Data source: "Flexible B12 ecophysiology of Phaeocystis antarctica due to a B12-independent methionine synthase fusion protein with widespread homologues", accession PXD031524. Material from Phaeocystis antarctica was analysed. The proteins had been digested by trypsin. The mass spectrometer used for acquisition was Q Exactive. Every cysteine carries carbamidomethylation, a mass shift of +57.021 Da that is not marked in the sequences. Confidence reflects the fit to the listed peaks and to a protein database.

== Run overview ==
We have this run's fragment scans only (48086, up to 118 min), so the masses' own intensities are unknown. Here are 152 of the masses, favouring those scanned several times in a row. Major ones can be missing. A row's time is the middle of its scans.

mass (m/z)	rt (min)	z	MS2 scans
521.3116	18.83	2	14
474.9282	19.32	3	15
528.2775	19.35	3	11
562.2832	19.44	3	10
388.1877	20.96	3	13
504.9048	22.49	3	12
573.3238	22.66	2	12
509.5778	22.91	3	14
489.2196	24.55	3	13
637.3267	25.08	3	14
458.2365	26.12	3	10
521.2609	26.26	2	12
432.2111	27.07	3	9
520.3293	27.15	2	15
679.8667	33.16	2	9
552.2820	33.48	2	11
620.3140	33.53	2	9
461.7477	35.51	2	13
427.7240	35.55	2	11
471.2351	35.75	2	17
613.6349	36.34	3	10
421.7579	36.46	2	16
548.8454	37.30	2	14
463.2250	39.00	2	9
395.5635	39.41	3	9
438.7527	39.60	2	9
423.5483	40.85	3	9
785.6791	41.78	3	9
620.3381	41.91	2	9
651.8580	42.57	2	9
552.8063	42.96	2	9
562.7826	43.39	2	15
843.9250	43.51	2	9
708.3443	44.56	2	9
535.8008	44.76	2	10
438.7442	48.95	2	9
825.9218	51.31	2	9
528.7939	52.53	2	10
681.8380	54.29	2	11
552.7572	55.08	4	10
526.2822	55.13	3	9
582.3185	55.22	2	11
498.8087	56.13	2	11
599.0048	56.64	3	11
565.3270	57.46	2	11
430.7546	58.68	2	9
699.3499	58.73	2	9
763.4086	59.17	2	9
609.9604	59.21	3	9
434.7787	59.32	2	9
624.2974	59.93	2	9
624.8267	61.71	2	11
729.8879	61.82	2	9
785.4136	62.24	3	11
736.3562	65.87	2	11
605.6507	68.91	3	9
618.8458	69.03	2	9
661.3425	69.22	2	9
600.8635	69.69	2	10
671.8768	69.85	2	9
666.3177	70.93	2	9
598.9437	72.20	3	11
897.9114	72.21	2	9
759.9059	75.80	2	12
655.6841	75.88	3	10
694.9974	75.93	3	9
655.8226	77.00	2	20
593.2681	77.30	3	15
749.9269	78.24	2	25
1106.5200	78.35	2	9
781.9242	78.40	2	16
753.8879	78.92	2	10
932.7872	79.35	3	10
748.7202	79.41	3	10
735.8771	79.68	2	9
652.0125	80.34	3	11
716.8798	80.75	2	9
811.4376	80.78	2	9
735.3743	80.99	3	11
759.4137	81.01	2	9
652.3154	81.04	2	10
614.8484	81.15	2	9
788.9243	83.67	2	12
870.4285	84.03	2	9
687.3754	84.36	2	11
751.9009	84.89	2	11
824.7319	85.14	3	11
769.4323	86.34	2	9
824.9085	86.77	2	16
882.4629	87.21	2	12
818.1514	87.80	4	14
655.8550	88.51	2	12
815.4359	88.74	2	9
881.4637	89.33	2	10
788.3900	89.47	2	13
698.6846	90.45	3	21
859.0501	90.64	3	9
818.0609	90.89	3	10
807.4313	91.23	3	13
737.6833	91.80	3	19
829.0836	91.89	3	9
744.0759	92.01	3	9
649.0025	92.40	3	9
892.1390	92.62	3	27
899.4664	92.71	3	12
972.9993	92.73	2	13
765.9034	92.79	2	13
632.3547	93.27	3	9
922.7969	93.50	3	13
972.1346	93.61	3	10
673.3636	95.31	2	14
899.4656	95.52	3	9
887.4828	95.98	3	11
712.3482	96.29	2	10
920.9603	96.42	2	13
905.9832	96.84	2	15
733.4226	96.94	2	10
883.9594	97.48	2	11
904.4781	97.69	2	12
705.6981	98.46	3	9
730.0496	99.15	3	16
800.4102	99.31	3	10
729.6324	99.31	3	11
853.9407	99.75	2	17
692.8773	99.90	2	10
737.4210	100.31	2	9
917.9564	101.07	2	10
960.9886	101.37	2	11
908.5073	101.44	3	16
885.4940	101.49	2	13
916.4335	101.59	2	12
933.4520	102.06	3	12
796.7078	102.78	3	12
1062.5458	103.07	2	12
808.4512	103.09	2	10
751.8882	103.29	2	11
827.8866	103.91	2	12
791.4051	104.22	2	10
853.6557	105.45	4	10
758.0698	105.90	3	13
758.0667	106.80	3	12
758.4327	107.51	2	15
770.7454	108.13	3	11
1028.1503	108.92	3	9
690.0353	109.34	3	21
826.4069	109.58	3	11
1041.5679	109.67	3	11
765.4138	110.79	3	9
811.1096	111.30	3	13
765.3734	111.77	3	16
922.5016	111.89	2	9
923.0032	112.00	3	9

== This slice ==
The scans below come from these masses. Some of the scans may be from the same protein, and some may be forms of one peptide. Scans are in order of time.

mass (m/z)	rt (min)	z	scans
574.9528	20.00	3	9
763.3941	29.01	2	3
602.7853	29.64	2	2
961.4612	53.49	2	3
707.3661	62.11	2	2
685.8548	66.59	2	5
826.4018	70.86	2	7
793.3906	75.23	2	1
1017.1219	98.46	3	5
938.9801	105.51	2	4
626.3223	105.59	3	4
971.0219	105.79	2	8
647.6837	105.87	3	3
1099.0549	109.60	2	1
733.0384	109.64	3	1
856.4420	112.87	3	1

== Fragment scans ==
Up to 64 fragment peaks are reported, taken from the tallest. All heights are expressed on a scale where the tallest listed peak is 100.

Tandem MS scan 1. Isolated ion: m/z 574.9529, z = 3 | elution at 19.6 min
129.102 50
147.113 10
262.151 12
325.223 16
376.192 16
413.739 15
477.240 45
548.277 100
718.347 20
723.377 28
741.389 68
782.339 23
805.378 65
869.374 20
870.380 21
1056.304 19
ID: YNGVEIELPPFEMGK
Confidence: about even, 60%
Source protein: Elongation factor 1-gamma (PANT1444_LOCUS3421, A0A7S0E794), if the peptide is right
Peak assignments: y1 147.113; y13^2 723.377; b7 805.378; y1-18 129.102

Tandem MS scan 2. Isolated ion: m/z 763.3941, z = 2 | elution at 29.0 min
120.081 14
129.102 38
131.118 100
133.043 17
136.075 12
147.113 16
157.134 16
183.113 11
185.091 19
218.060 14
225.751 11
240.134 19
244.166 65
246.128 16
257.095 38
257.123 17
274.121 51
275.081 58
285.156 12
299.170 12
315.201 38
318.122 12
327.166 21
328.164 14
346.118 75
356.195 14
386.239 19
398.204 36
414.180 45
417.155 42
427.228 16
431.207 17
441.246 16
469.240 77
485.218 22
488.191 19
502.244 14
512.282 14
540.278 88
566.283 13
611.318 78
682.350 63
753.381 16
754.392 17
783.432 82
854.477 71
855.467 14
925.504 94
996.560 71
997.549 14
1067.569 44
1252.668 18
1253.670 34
ID: LCGGAAAAAP[+15.9949]AAAAAAPK
Confidence: more likely than not, 70%
Source protein: Elongation factor 1-gamma (PANT1444_LOCUS3421, A0A7S0E794), if the peptide is right
Peak assignments: y1 147.113; y2 244.166; y3 315.201; y4 386.239; y9 783.432; y10 854.477; y11 925.504; y12 996.560; y13 1067.569; y16 1252.668; b2 274.121; y1-18 129.102; a2 246.128; prec-18^2 754.392; int. AAP 240.134; int. GGAA 257.123; int. CGG 275.081; int. AAAA 285.156; int. AAAP[+15.9949] 327.166; int. CGGA 346.118; int. P[+15.9949]AAAA 398.204; int. P[+15.9949]AAAAA 469.240; imm C(cam) 133.043

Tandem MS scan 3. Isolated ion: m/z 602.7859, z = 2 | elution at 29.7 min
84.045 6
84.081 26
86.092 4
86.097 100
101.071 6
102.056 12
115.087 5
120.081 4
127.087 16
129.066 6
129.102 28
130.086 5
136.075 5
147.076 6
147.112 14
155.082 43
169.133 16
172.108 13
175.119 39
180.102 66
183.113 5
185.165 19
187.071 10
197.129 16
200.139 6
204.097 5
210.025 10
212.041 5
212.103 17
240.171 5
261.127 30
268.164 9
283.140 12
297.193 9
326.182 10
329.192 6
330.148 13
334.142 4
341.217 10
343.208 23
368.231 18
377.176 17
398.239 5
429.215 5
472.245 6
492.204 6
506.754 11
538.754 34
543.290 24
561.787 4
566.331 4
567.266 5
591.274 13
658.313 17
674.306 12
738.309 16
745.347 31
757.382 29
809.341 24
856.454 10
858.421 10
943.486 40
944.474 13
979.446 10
ID: AGPGLAM[+15.9949]VDSDR
Confidence: almost certain, 99%
Source protein: Isocitrate dehydrogenase (NADP(+)) (PANT1444_LOCUS1262, A0A7S0H6H7)
Peak assignments: y1 175.119; y3 377.176; y4 492.204; y5 591.274; y6 738.309; y7 809.341; y9 979.446; y10^2 538.754; y11^2 567.266; b2 129.066; b4 283.140; y6-64 674.306; y7-64 745.347; y10-64^2 506.754; a2 101.071; int. GPG 212.103; int. PGL 268.164; imm L/I 86.097
Probable co-eluting peptide: IM[+15.9949]SVVDAEPAR, 2+, precursor 602.31. Ions: b2 261.127; y3 343.208; y5 543.290; y6 658.313; y7 757.382; y8 856.454; y9 943.486

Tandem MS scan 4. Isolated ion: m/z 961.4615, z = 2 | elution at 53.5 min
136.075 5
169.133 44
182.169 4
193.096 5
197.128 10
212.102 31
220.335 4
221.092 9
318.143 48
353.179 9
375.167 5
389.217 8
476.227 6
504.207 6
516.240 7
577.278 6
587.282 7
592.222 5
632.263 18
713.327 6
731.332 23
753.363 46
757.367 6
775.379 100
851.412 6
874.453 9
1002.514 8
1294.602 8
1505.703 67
ID: GYPVPNYEQVPTTAEEK
Confidence: almost certain, 99%
Source protein: Isocitrate dehydrogenase (NADP(+)) (PANT1444_LOCUS1262, A0A7S0H6H7)
Peak assignments: y4 476.227; y5 577.278; y7 775.379; y8 874.453; y9 1002.514; y11 1294.602; y13 1505.703; y13^2 753.363; y15^2 851.412; b2 221.092; b3 318.143; y7-18 757.367; a2 193.096; int. PV-28 169.133; int. PV 197.128; int. PN 212.102; int. PNY 375.167; int. PNYE 504.207; int. PNYEQ 632.263; int. PNYEQV 731.332; imm Y 136.075

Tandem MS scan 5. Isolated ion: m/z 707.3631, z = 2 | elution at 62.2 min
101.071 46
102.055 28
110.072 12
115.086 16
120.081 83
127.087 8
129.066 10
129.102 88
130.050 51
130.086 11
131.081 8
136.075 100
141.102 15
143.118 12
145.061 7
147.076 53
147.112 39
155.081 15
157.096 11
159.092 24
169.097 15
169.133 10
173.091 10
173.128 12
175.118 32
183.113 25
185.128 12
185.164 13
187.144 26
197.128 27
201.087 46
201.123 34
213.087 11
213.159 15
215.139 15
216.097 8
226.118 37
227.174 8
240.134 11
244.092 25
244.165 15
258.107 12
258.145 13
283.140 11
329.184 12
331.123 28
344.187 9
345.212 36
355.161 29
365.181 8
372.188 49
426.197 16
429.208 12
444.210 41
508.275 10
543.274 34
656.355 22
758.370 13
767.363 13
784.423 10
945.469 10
ID: ISGADLVLTDGPQQ
Confidence: almost certain, 99%
Source protein: Rab GDP dissociation inhibitor (PANT1444_LOCUS17475, A0A7S0HWU8)
Peak assignments: y1 147.076; y3 372.188; y4 429.208; y7 758.370; b2 201.123; b3 258.145; b4 329.184; b5 444.210; b7 656.355; y1-18 129.066; y1-17 130.050; y2-17 258.107; y3-17 355.161; b2-18 183.113; b3-18 240.134; b5-18 426.197; a2 173.128; int. SGA 216.097; int. GAD 244.092; int. GPQ 283.140; int. SGAD 331.123; imm Q 101.071

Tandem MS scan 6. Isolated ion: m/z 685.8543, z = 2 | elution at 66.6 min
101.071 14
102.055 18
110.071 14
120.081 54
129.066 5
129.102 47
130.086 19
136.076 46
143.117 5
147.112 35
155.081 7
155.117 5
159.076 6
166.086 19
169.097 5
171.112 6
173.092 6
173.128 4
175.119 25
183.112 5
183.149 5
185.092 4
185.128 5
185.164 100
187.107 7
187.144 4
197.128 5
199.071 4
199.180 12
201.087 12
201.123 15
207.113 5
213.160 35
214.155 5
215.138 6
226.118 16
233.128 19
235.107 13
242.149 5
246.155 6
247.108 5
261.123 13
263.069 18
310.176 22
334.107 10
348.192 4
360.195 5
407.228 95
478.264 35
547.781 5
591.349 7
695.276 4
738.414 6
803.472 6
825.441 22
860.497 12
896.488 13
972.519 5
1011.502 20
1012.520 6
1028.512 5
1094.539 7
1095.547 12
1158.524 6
ID: LVM[+15.9949]DASFLAPYK
Confidence: almost certain, 99%
Source protein: Elongation factor 1-gamma (PANT1444_LOCUS3421, A0A7S0E794)
Peak assignments: y1 147.112; y2 310.176; y3 407.228; y4 478.264; y5 591.349; y6 738.414; y7 825.441; y8 896.488; b2 213.160; b3 360.195; y1-18 129.102; y1-17 130.086; a2 185.164; int. AS 159.076; int. AP 169.097; int. LA 185.128; int. SF-28 207.113; int. PY-28 233.128; int. SF 235.107; int. VM[+15.9949] 247.108; int. PY 261.123; int. M[+15.9949]D 263.069; int. M[+15.9949]DA 334.107; int. SFL 348.192; imm F 120.081; imm Y 136.076

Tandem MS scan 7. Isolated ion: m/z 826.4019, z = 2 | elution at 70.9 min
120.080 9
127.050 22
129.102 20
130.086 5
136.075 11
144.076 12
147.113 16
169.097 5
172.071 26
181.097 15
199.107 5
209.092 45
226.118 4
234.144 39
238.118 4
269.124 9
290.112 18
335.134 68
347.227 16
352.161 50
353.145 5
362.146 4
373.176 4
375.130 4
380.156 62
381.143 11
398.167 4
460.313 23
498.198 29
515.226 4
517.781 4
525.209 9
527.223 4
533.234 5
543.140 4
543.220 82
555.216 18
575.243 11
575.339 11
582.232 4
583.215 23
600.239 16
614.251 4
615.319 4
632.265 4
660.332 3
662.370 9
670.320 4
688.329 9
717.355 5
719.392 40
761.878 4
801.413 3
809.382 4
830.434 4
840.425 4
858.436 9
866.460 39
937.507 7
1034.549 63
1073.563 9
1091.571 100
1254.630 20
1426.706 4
ID: not identified

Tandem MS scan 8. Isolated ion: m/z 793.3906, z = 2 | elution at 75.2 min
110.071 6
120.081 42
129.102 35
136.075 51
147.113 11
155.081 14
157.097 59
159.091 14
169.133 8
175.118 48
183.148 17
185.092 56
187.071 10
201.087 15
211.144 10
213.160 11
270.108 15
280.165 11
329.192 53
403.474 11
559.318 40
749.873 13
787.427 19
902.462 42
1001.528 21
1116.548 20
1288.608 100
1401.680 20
ID: SPLGDDVDLDALAER
Confidence: almost certain, 99%
Source protein: Vesicle-fusing ATPase (PANT1444_LOCUS8168, A0A7S0EHL0)
Peak assignments: y1 175.118; y5 559.318; y7 787.427; y8 902.462; y9 1001.528; y10 1116.548; y12 1288.608; y13 1401.680; y14^2 749.873; b2 185.092; b3-18 280.165; a2 157.097; int. PL-28 183.148; int. DA 187.071; int. AE 201.087; int. PL 211.144

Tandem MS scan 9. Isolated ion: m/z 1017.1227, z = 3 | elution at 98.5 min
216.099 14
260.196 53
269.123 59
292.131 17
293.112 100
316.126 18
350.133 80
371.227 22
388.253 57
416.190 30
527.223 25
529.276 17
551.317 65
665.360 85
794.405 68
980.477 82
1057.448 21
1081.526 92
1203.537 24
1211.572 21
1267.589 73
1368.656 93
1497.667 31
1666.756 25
ID: ADYEPGNFLGSSQWETGETWENYQLK
Confidence: highly likely, 90%
Source protein: Uncharacterized protein (PANT1444_LOCUS1694, A0A7S0E1K9)
Peak assignments: y2 260.196; y3 388.253; y4 551.317; y5 665.360; y6 794.405; y7 980.477; y8 1081.526; y10 1267.589; y12 1497.667; b3 350.133; y3-17 371.227; int. SQ 216.099; int. PGN 269.123; int. YQ 292.131; int. YE 293.112; int. WE 316.126; int. PGNF 416.190; int. PGNFL 529.276

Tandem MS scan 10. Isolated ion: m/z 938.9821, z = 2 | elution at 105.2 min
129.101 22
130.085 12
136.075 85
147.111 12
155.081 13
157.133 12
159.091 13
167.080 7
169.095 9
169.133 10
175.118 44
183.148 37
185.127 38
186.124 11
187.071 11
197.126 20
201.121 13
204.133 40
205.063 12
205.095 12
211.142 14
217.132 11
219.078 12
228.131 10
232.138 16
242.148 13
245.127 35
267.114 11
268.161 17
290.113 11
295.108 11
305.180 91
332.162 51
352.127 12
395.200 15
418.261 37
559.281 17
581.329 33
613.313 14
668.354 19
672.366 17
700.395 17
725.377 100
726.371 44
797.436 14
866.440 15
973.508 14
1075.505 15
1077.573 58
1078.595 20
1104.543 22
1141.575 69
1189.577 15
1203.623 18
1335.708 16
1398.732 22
ID: LAM[+15.9949]FGSIGM[+15.9949]LVGSYITGK
Confidence: almost certain, 99%
Source protein: Uncharacterized protein (PANT1444_LOCUS1694, A0A7S0E1K9)
Peak assignments: y1 147.111; y2 204.133; y3 305.180; y4 418.261; y5 581.329; y6 668.354; y7 725.377; y11 1141.575; y14 1398.732; b2 185.127; b3 332.162; y1-18 129.101; y1-17 130.085; y2-18 186.124; b3-64 268.161; b6-64 559.281; b7-64 672.366; a2 157.133; int. SI 201.121; int. GM[+15.9949] 205.063; int. FG 205.095; int. AM[+15.9949] 219.078; int. M[+15.9949]F-28 267.114; int. M[+15.9949]F 295.108; int. M[+15.9949]FG 352.127; imm Y 136.075

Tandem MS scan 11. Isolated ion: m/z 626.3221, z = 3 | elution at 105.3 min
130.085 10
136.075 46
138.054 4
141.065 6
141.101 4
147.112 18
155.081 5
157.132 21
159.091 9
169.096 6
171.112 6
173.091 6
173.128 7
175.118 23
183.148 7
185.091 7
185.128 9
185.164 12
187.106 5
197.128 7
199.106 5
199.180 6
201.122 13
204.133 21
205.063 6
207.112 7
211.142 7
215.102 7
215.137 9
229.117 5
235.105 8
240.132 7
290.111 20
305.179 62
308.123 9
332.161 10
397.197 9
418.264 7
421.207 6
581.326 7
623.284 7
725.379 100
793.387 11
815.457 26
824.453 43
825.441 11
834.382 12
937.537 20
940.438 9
The same neutral mass as scan 10, at another charge and at about the same time. Recurring here: that scan's b2, b3, y1, y2, y3, y4, y5 and y7.
ID: LAM[+15.9949]FGSIGM[+15.9949]LVGSYITGK
Confidence: almost certain, 99%
Source protein: Uncharacterized protein (PANT1444_LOCUS1694, A0A7S0E1K9)
Peak assignments: y1 147.112; y2 204.133; y3 305.179; y4 418.264; y5 581.326; y7 725.379; y8 824.453; y9 937.537; b2 185.128; b3 332.161; b6 623.284; b8 793.387; y1-17 130.085; y2-17 187.106; y4-17^2 201.122; a2 157.132; int. IG 171.112; int. IT-18 197.128; int. GM[+15.9949] 205.063; int. IT 215.137; int. GSY-18 290.111; int. GSY 308.123; int. GSYI 421.207; imm Y 136.075

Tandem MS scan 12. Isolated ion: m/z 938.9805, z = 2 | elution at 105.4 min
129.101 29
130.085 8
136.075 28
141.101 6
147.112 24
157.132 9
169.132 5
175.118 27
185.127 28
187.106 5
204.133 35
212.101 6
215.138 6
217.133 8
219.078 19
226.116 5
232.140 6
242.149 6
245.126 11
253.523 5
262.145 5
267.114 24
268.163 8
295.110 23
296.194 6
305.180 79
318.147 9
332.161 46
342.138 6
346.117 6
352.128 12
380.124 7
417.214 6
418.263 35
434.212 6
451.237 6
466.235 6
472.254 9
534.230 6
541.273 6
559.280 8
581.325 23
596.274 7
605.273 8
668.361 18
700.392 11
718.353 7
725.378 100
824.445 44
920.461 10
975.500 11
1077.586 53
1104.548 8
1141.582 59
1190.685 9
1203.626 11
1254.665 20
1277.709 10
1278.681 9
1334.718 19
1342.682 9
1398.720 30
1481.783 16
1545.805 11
Same neutral mass as scan 11, at another charge and at about the same time. Shared peaks include that scan's b3, y1, y2, y3, y4, y5, y7 and y8.
ID: LAM[+15.9949]FGSIGM[+15.9949]LVGSYITGK
Confidence: almost certain, 99%
Source protein: Uncharacterized protein (PANT1444_LOCUS1694, A0A7S0E1K9)
Peak assignments: y1 147.112; y2 204.133; y3 305.180; y4 418.263; y5 581.325; y6 668.361; y7 725.378; y8 824.445; y11 1141.582; y12 1254.665; y14 1398.720; b2 185.127; b3 332.161; y1-18 129.101; y1-17 130.085; y2-17 187.106; y11-64 1077.586; y14-64 1334.718; y15-64 1481.783; b3-64 268.163; b5-64 472.254; b6-64 559.280; b6-18 605.273; b7-18 718.353; a2 157.132; int. IT 215.138; int. AM[+15.9949] 219.078; int. M[+15.9949]F-28 267.114; int. M[+15.9949]F 295.110; int. IGM[+15.9949] 318.147; int. M[+15.9949]FG 352.128; int. GM[+15.9949]LV 417.214; imm Y 136.075

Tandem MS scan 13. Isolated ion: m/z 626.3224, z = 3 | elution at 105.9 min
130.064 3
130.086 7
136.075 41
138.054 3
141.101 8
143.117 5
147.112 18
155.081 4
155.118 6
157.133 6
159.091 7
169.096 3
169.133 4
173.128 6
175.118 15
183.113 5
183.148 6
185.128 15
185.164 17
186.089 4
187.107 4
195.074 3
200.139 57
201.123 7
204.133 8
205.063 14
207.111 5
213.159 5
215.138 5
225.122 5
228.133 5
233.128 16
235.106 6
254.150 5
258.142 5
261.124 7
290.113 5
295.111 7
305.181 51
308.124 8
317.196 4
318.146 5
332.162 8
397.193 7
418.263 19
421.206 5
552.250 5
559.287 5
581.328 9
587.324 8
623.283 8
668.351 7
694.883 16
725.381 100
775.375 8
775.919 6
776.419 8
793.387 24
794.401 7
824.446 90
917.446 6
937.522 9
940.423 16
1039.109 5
The same precursor as scan 11. The peaks in common include scan 11's y1, y2, y3, y4, y5, y7, y8 and y9.
ID: LAM[+15.9949]FGSIGM[+15.9949]LVGSYITGK
Confidence: almost certain, 99%
Source protein: Uncharacterized protein (PANT1444_LOCUS1694, A0A7S0E1K9)
Peak assignments: y1 147.112; y2 204.133; y3 305.181; y4 418.263; y5 581.328; y6 668.351; y7 725.381; y8 824.446; y9 937.522; b2 185.128; b3 332.162; b6 623.283; b8 793.387; b9 940.423; y1-17 130.086; y2-17 187.107; y4-17^2 201.123; b6-64 559.287; b8-18 775.375; a2 157.133; int. LV-28 185.164; int. GM[+15.9949] 205.063; int. LV 213.159; int. IT 215.138; int. GSI 258.142; int. M[+15.9949]L 261.124; int. GSY-18 290.113; int. M[+15.9949]F 295.111; int. GSY 308.124; int. IGM[+15.9949] 318.146; int. GSYI 421.206; imm Y 136.075

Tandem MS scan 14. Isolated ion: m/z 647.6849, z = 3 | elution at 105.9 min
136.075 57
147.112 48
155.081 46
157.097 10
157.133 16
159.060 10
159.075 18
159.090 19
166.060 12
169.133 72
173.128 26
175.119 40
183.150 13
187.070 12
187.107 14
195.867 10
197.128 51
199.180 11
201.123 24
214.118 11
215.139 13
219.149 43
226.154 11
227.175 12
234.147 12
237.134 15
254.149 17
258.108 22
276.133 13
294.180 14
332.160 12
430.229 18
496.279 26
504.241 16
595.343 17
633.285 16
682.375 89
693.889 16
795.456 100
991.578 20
ID: VFQEEIFGPVISVTTFK
Confidence: about even, 60%
Close rivals: VFQEEIFGPVLSVTTFK (less likely, 35%)
I/L variants: identical fragment masses.
Peak assignments for the first candidate: y1 147.112; y2 294.180; y4 496.279; y5 595.343; y6 682.375; y7 795.456; y9 991.578; b4 504.241; b5 633.285; a2 219.149; int. GPV 254.149

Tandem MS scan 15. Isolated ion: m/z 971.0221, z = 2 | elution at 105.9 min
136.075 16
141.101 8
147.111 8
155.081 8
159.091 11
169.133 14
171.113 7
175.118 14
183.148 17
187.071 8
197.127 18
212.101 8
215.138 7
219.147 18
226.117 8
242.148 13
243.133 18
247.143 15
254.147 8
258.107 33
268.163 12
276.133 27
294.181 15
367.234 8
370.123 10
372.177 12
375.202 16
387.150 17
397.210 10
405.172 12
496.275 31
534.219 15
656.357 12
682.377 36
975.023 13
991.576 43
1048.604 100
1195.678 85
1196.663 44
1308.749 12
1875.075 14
ID: VFQEEIFGPVISVTTFK
Confidence: about even, 60%
Close rivals: VFQEEIFGPVLSVTTFK (less likely, 35%)
I/L variants: identical fragment masses.
Peak assignments for the first candidate: y1 147.111; y2 294.181; y4 496.275; y6 682.377; y9 991.576; y10 1048.604; y11 1195.678; y12 1308.749; b2 247.143; b3 375.202; a2 219.147; int. GP 155.081; int. PV-28 169.133; int. PV 197.127; int. EI-28 215.138; int. EI 243.133; int. GPV 254.147; int. QE 258.107; int. FQ 276.133; int. GPVI 367.234; int. EEI 372.177; int. QEE 387.150; int. FQE 405.172; int. FQEE 534.219

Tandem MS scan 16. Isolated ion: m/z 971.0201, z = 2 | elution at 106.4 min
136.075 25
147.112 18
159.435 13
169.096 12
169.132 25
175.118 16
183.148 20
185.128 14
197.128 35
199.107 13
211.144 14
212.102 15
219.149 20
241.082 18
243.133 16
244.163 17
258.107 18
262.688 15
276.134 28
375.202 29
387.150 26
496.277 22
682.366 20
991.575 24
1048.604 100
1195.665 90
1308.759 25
ID: VFQEEIFGPVISVTTFK
Confidence: about even, 60%
Close rivals: VFQEEIFGPVLSVTTFK (less likely, 35%)
I/L variants: identical fragment masses.
Peak assignments for the first candidate: y1 147.112; y4 496.277; y6 682.366; y9 991.575; y10 1048.604; y11 1195.665; y12 1308.759; b3 375.202; a2 219.149; int. PV-28 169.132; int. PV 197.128; int. EI 243.133; int. QE 258.107; int. FQ 276.134; int. QEE 387.150

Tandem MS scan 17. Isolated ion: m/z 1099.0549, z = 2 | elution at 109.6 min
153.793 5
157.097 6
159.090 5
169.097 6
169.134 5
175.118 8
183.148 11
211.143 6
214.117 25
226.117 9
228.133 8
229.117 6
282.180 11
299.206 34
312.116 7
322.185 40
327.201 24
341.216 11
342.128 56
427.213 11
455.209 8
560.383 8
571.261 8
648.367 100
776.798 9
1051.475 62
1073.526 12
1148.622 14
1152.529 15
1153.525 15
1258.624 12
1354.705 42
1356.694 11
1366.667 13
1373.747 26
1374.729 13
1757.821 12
ID: VGGLIGDCAPLAYFDPLGFSK
Confidence: highly likely, 90%
Source protein: Uncharacterized protein (PANT1444_LOCUS1694, A0A7S0E1K9)
Peak assignments: y6 648.367; y9 1073.526; y12 1354.705; y16 1757.821; b2 157.097; b3 214.117; b4 327.201; a4 299.206; int. GGL 228.133; int. APL 282.180; int. GGLI 341.216

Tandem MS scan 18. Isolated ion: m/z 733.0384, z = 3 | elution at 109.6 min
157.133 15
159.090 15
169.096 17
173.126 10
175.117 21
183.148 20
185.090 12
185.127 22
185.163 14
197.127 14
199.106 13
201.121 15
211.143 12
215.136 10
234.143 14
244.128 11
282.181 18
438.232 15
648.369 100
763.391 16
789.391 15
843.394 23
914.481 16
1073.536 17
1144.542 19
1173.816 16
ID: VGGLIGDCAPLAYFDPLGFSK
Confidence: highly likely, 90%
Source protein: Uncharacterized protein (PANT1444_LOCUS1694, A0A7S0E1K9)
Peak assignments: y2 234.143; y4 438.232; y6 648.369; y7 763.391; y9 1073.536; y10 1144.542; b9 843.394; int. APL 282.181

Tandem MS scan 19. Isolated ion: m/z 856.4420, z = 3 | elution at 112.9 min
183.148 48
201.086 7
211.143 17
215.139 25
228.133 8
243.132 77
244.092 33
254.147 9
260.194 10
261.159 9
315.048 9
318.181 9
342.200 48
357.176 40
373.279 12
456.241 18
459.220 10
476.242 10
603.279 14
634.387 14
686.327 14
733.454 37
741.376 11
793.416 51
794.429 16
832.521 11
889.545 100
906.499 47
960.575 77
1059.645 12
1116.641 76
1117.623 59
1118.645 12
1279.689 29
ID: NELVM[+15.9949]PVGM[+15.9949]WVYPILGFIQSNK
Confidence: highly likely, 90%
Source protein: Elongation factor 1-gamma (PANT1444_LOCUS3421, A0A7S0E794)
Peak assignments: y2 261.159; y4 476.242; y7 793.416; y8 906.499; y10 1116.641; y11 1279.689; b2 244.092; b3 357.176; b4 456.241; b5 603.279; y4-17 459.220; int. PVG 254.147; int. LGF 318.181; int. ELV 342.200; int. PVGM[+15.9949]WV 686.327

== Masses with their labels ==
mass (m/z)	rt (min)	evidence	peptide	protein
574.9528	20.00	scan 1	YNGVEIELPPFEMGK (uncertain)	Elongation factor 1-gamma (A0A7S0E794), if the peptide is right
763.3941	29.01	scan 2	LCGGAAAAAP[+15.9949]AAAAAAPK (uncertain)	Elongation factor 1-gamma (A0A7S0E794), if the peptide is right
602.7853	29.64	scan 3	AGPGLAM[+15.9949]VDSDR	Isocitrate dehydrogenase (NADP(+)) (A0A7S0H6H7)
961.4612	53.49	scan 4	GYPVPNYEQVPTTAEEK	Isocitrate dehydrogenase (NADP(+)) (A0A7S0H6H7)
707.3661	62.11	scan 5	ISGADLVLTDGPQQ	Rab GDP dissociation inhibitor (A0A7S0HWU8)
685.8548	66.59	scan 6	LVM[+15.9949]DASFLAPYK	Elongation factor 1-gamma (A0A7S0E794)
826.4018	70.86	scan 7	unassigned	-
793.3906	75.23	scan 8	SPLGDDVDLDALAER	Vesicle-fusing ATPase (A0A7S0EHL0)
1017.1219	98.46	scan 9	ADYEPGNFLGSSQWETGETWENYQLK	Uncharacterized protein (A0A7S0E1K9)
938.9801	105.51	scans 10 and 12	LAM[+15.9949]FGSIGM[+15.9949]LVGSYITGK	Uncharacterized protein (A0A7S0E1K9)
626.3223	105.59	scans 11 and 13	LAM[+15.9949]FGSIGM[+15.9949]LVGSYITGK	Uncharacterized protein (A0A7S0E1K9)
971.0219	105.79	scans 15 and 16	VFQEEIFGPVISVTTFK (I or L uncertain)	-
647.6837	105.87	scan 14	VFQEEIFGPVISVTTFK (I or L uncertain)	-
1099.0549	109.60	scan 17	VGGLIGDCAPLAYFDPLGFSK	Uncharacterized protein (A0A7S0E1K9)
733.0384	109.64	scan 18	VGGLIGDCAPLAYFDPLGFSK	Uncharacterized protein (A0A7S0E1K9)
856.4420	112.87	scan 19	NELVM[+15.9949]PVGM[+15.9949]WVYPILGFIQSNK	Elongation factor 1-gamma (A0A7S0E794)

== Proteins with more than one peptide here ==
- Scans 3 and 4: 2 peptides of Isocitrate dehydrogenase (NADP(+)) (PANT1444_LOCUS1262, A0A7S0H6H7). These scans cover residues 128-144 and 350-361 of its 761 residues.
- Scans 6 and 19: 2 peptides of Elongation factor 1-gamma (PANT1444_LOCUS3421, A0A7S0E794). These scans cover residues 100-121 and 170-181 of its 296 residues. Scans 1 and 2 may belong here too.
- Scans 9, 10, 11, 12, 13, 17 and 18: 3 peptides of Uncharacterized protein (PANT1444_LOCUS1694, A0A7S0E1K9). These scans cover residues 31-51, 130-155 and 162-179 of its 192 residues.